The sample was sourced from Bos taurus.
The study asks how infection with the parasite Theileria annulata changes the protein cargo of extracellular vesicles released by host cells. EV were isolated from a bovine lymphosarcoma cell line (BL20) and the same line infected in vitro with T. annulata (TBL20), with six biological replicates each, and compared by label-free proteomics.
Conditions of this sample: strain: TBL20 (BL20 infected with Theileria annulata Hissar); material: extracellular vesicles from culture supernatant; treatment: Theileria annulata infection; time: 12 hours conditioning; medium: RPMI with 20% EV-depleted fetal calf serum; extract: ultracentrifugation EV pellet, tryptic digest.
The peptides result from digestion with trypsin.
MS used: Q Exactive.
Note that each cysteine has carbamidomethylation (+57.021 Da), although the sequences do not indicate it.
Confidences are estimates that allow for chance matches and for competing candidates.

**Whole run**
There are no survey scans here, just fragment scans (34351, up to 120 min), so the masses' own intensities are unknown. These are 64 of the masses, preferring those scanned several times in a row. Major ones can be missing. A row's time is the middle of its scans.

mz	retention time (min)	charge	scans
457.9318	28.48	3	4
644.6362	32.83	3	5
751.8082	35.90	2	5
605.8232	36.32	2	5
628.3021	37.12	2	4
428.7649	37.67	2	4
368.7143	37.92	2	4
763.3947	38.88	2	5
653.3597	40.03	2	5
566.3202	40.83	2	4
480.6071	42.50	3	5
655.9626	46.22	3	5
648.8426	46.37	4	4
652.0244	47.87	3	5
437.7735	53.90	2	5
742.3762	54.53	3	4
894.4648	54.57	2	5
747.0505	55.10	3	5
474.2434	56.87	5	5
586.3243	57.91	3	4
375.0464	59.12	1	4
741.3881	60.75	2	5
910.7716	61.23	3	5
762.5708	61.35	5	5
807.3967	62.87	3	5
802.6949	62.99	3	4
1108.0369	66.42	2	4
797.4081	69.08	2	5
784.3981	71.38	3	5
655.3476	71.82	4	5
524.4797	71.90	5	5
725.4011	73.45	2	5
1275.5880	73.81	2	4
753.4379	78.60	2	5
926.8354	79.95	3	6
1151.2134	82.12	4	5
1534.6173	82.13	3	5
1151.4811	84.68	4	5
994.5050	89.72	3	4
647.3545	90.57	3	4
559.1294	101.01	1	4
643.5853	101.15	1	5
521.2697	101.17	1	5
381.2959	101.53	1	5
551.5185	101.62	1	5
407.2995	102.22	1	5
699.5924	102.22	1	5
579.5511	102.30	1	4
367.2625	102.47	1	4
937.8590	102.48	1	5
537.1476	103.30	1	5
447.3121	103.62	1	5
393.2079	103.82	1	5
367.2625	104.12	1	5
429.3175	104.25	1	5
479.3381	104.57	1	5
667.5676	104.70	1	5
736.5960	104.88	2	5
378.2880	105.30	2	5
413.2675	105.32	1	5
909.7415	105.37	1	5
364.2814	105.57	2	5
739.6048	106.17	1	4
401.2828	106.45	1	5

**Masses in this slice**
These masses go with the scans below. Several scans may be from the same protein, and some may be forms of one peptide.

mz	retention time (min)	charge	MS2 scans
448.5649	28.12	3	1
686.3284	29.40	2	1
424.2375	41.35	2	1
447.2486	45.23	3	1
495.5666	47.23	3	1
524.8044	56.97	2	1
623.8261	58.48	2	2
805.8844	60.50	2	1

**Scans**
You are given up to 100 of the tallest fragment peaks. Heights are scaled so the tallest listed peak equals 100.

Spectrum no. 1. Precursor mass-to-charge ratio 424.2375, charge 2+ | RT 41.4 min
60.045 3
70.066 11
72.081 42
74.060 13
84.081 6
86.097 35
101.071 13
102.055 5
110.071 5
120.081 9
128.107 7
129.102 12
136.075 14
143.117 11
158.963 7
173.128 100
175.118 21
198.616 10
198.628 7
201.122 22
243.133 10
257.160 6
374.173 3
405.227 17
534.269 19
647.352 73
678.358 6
Peak identities:
y1	175.118
y3	405.227
y4	534.269
y5	647.352
b2	201.122
y2-NH3	257.160
a1	74.060
a2	173.128
internal LE	243.133
internal LEM	374.173
imm(V)	72.081
imm(L/I)	86.097
imm(E)	102.055
Suggested sequence: TVLEMVR
Reliability: 98%
Protein: STEAP3 metalloreductase (STEAP3, A0A3Q1LPT9)

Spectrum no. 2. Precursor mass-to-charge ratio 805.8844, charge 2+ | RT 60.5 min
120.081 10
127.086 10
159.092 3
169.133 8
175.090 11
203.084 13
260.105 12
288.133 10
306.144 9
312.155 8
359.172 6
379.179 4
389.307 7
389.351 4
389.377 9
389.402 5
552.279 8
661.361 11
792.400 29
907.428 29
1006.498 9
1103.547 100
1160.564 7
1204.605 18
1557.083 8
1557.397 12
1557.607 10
Peak identities:
y7	661.361
y8	792.400
y9	907.428
y10	1006.498
y11	1103.547
y11²⁺	552.279
y12	1204.605
b2	203.084
b3	260.105
a2	175.090
internal GFT-H2O	288.133
internal GFT	306.144
internal PVD	312.155
imm(F)	120.081
Suggested sequence: AMGFTPVDMGSLASAR
Reliability: 99%
Protein: STEAP3 metalloreductase (STEAP3, A0A3Q1LPT9)

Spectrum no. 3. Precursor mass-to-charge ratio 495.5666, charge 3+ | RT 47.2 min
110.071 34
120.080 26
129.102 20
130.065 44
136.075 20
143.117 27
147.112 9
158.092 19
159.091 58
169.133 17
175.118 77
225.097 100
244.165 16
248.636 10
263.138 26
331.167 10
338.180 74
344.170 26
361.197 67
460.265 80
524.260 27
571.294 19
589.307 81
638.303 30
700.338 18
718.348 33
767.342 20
Peak identities:
y1	175.118
y2	361.197
y3	460.265
y4	589.307
y5	718.348
b2	225.097
b3	338.180
b4	524.260
b5	638.303
b6	767.342
y1-NH3	158.092
y2-NH3	344.170
y4-H2O	571.294
y5-H2O	700.338
imm(H)	110.071
imm(W)	159.091
Suggested sequence: SHLWNEEEVWR
Reliability: 99%
Protein: STEAP3 metalloreductase (STEAP3, A0A3Q1LPT9)

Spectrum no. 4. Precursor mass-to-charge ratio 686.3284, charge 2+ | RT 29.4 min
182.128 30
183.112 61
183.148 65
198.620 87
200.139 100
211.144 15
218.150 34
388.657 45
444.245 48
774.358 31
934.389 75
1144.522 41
Peak identities:
y2	218.150
y4	444.245
y7	774.358
y8	934.389
y10	1144.522
a2	200.139
internal PI-CO	183.148
internal PI	211.144
Suggested sequence: QVPICSDQPEAK
Reliability: 90%
Protein: STEAP3 metalloreductase (STEAP3, A0A3Q1LPT9)

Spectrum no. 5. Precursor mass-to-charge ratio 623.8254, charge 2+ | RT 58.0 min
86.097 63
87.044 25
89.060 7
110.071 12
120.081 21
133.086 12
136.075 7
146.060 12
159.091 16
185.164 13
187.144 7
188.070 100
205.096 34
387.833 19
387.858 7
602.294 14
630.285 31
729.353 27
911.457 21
Peak identities:
y1	205.096
b5	630.285
b6	729.353
b8-H2O	911.457
a5	602.294
imm(L/I)	86.097
imm(H)	110.071
imm(Y)	136.075
imm(W)	159.091
Suggested sequence: VYTHEVVTLW
Reliability: 85%
Protein: Cyclin-dependent kinase 1 (CDK1, P48734)

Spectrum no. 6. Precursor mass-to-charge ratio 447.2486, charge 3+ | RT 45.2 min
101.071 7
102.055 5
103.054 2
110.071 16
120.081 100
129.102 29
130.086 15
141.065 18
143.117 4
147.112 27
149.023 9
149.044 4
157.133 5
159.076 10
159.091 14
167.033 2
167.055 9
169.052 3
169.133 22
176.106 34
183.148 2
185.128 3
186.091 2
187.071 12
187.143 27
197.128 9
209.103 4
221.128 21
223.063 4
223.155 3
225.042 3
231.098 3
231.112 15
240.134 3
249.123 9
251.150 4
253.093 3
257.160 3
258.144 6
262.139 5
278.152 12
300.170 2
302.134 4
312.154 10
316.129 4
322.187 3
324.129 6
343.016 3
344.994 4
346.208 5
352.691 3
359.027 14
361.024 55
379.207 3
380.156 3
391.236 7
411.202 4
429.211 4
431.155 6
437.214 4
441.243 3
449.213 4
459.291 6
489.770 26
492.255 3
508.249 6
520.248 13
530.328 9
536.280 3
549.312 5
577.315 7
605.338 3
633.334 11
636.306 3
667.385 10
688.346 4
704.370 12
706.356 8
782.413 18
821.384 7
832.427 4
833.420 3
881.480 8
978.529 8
Peak identities:
y1	147.112
y3	346.208
y4	459.291
y5	530.328
y6	667.385
y7	782.413
y8	881.480
y8²⁺	441.243
y9	978.529
y9²⁺	489.770
b2	249.123
y1-H2O	129.102
y1-NH3	130.086
y2-H2O	257.160
y2-NH3	258.144
b2-H2O	231.112
a2	221.128
internal PVD	312.154
internal HAL	322.187
internal DHA	324.129
internal DHAL	437.214
internal PVDH	449.213
internal PVDHA	520.248
internal PVDHAL	633.334
imm(Q)	101.071
imm(H)	110.071
imm(F)	120.081
Suggested sequence: FTLPVDHALAQK
Reliability: 99%
Protein: STEAP3 metalloreductase (STEAP3, A0A3Q1LPT9)

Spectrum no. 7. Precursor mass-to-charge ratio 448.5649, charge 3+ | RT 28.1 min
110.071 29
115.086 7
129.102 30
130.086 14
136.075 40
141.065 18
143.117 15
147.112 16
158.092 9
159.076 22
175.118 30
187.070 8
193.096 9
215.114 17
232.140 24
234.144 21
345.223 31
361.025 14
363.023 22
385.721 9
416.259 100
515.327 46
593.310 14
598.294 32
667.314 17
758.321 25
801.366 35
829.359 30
Peak identities:
y1	175.118
y2	232.140
y3	345.223
y4	416.259
y5	515.327
y11²⁺	593.310
b2	159.076
b6	598.294
b7	758.321
b8	829.359
y1-NH3	158.092
y2-NH3	215.114
b2-H2O	141.065
a8	801.366
Suggested sequence: GTARPDCAVAIGR
Reliability: 99%
Protein: A disintegrin and metalloproteinase with thrombospondin motifs 13 (ADAMTS13, A0A3Q1M0L5)

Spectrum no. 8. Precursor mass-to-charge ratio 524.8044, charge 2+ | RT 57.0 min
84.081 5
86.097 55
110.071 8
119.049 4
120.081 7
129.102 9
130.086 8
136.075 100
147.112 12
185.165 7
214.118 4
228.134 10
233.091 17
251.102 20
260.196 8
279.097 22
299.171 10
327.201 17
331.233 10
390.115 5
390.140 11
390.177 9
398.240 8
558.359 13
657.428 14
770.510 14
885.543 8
Peak identities:
y1	147.112
y2	260.196
y3	331.233
y5	558.359
y6	657.428
y7	770.510
y8	885.543
b2	279.097
y1-H2O	129.102
y1-NH3	130.086
a2	251.102
internal VN	214.118
internal NL	228.134
internal NLA	299.171
internal LVN	327.201
internal VNLA	398.240
imm(K-NH3)	84.081
imm(L/I)	86.097
imm(Y)	136.075
Suggested sequence: YDLVNLAIK
Reliability: 99%
Protein: STEAP3 metalloreductase (STEAP3, A0A3Q1LPT9)

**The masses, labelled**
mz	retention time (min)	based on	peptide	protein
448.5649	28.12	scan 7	GTARPDCAVAIGR	ADAMTS13
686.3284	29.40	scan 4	QVPICSDQPEAK	STEAP3
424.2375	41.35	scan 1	TVLEMVR	STEAP3
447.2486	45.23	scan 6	FTLPVDHALAQK	STEAP3
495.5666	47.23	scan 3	SHLWNEEEVWR	STEAP3
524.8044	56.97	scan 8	YDLVNLAIK	STEAP3
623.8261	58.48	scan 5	VYTHEVVTLW	CDK1
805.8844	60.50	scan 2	AMGFTPVDMGSLASAR	STEAP3

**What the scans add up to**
- Scans 1, 2, 3, 4, 6 and 8: 6 peptides of STEAP3 metalloreductase (STEAP3, A0A3Q1LPT9). These scans cover residues 217-228, 230-252, 384-392, 399-409 and 526-537 of its 541 residues.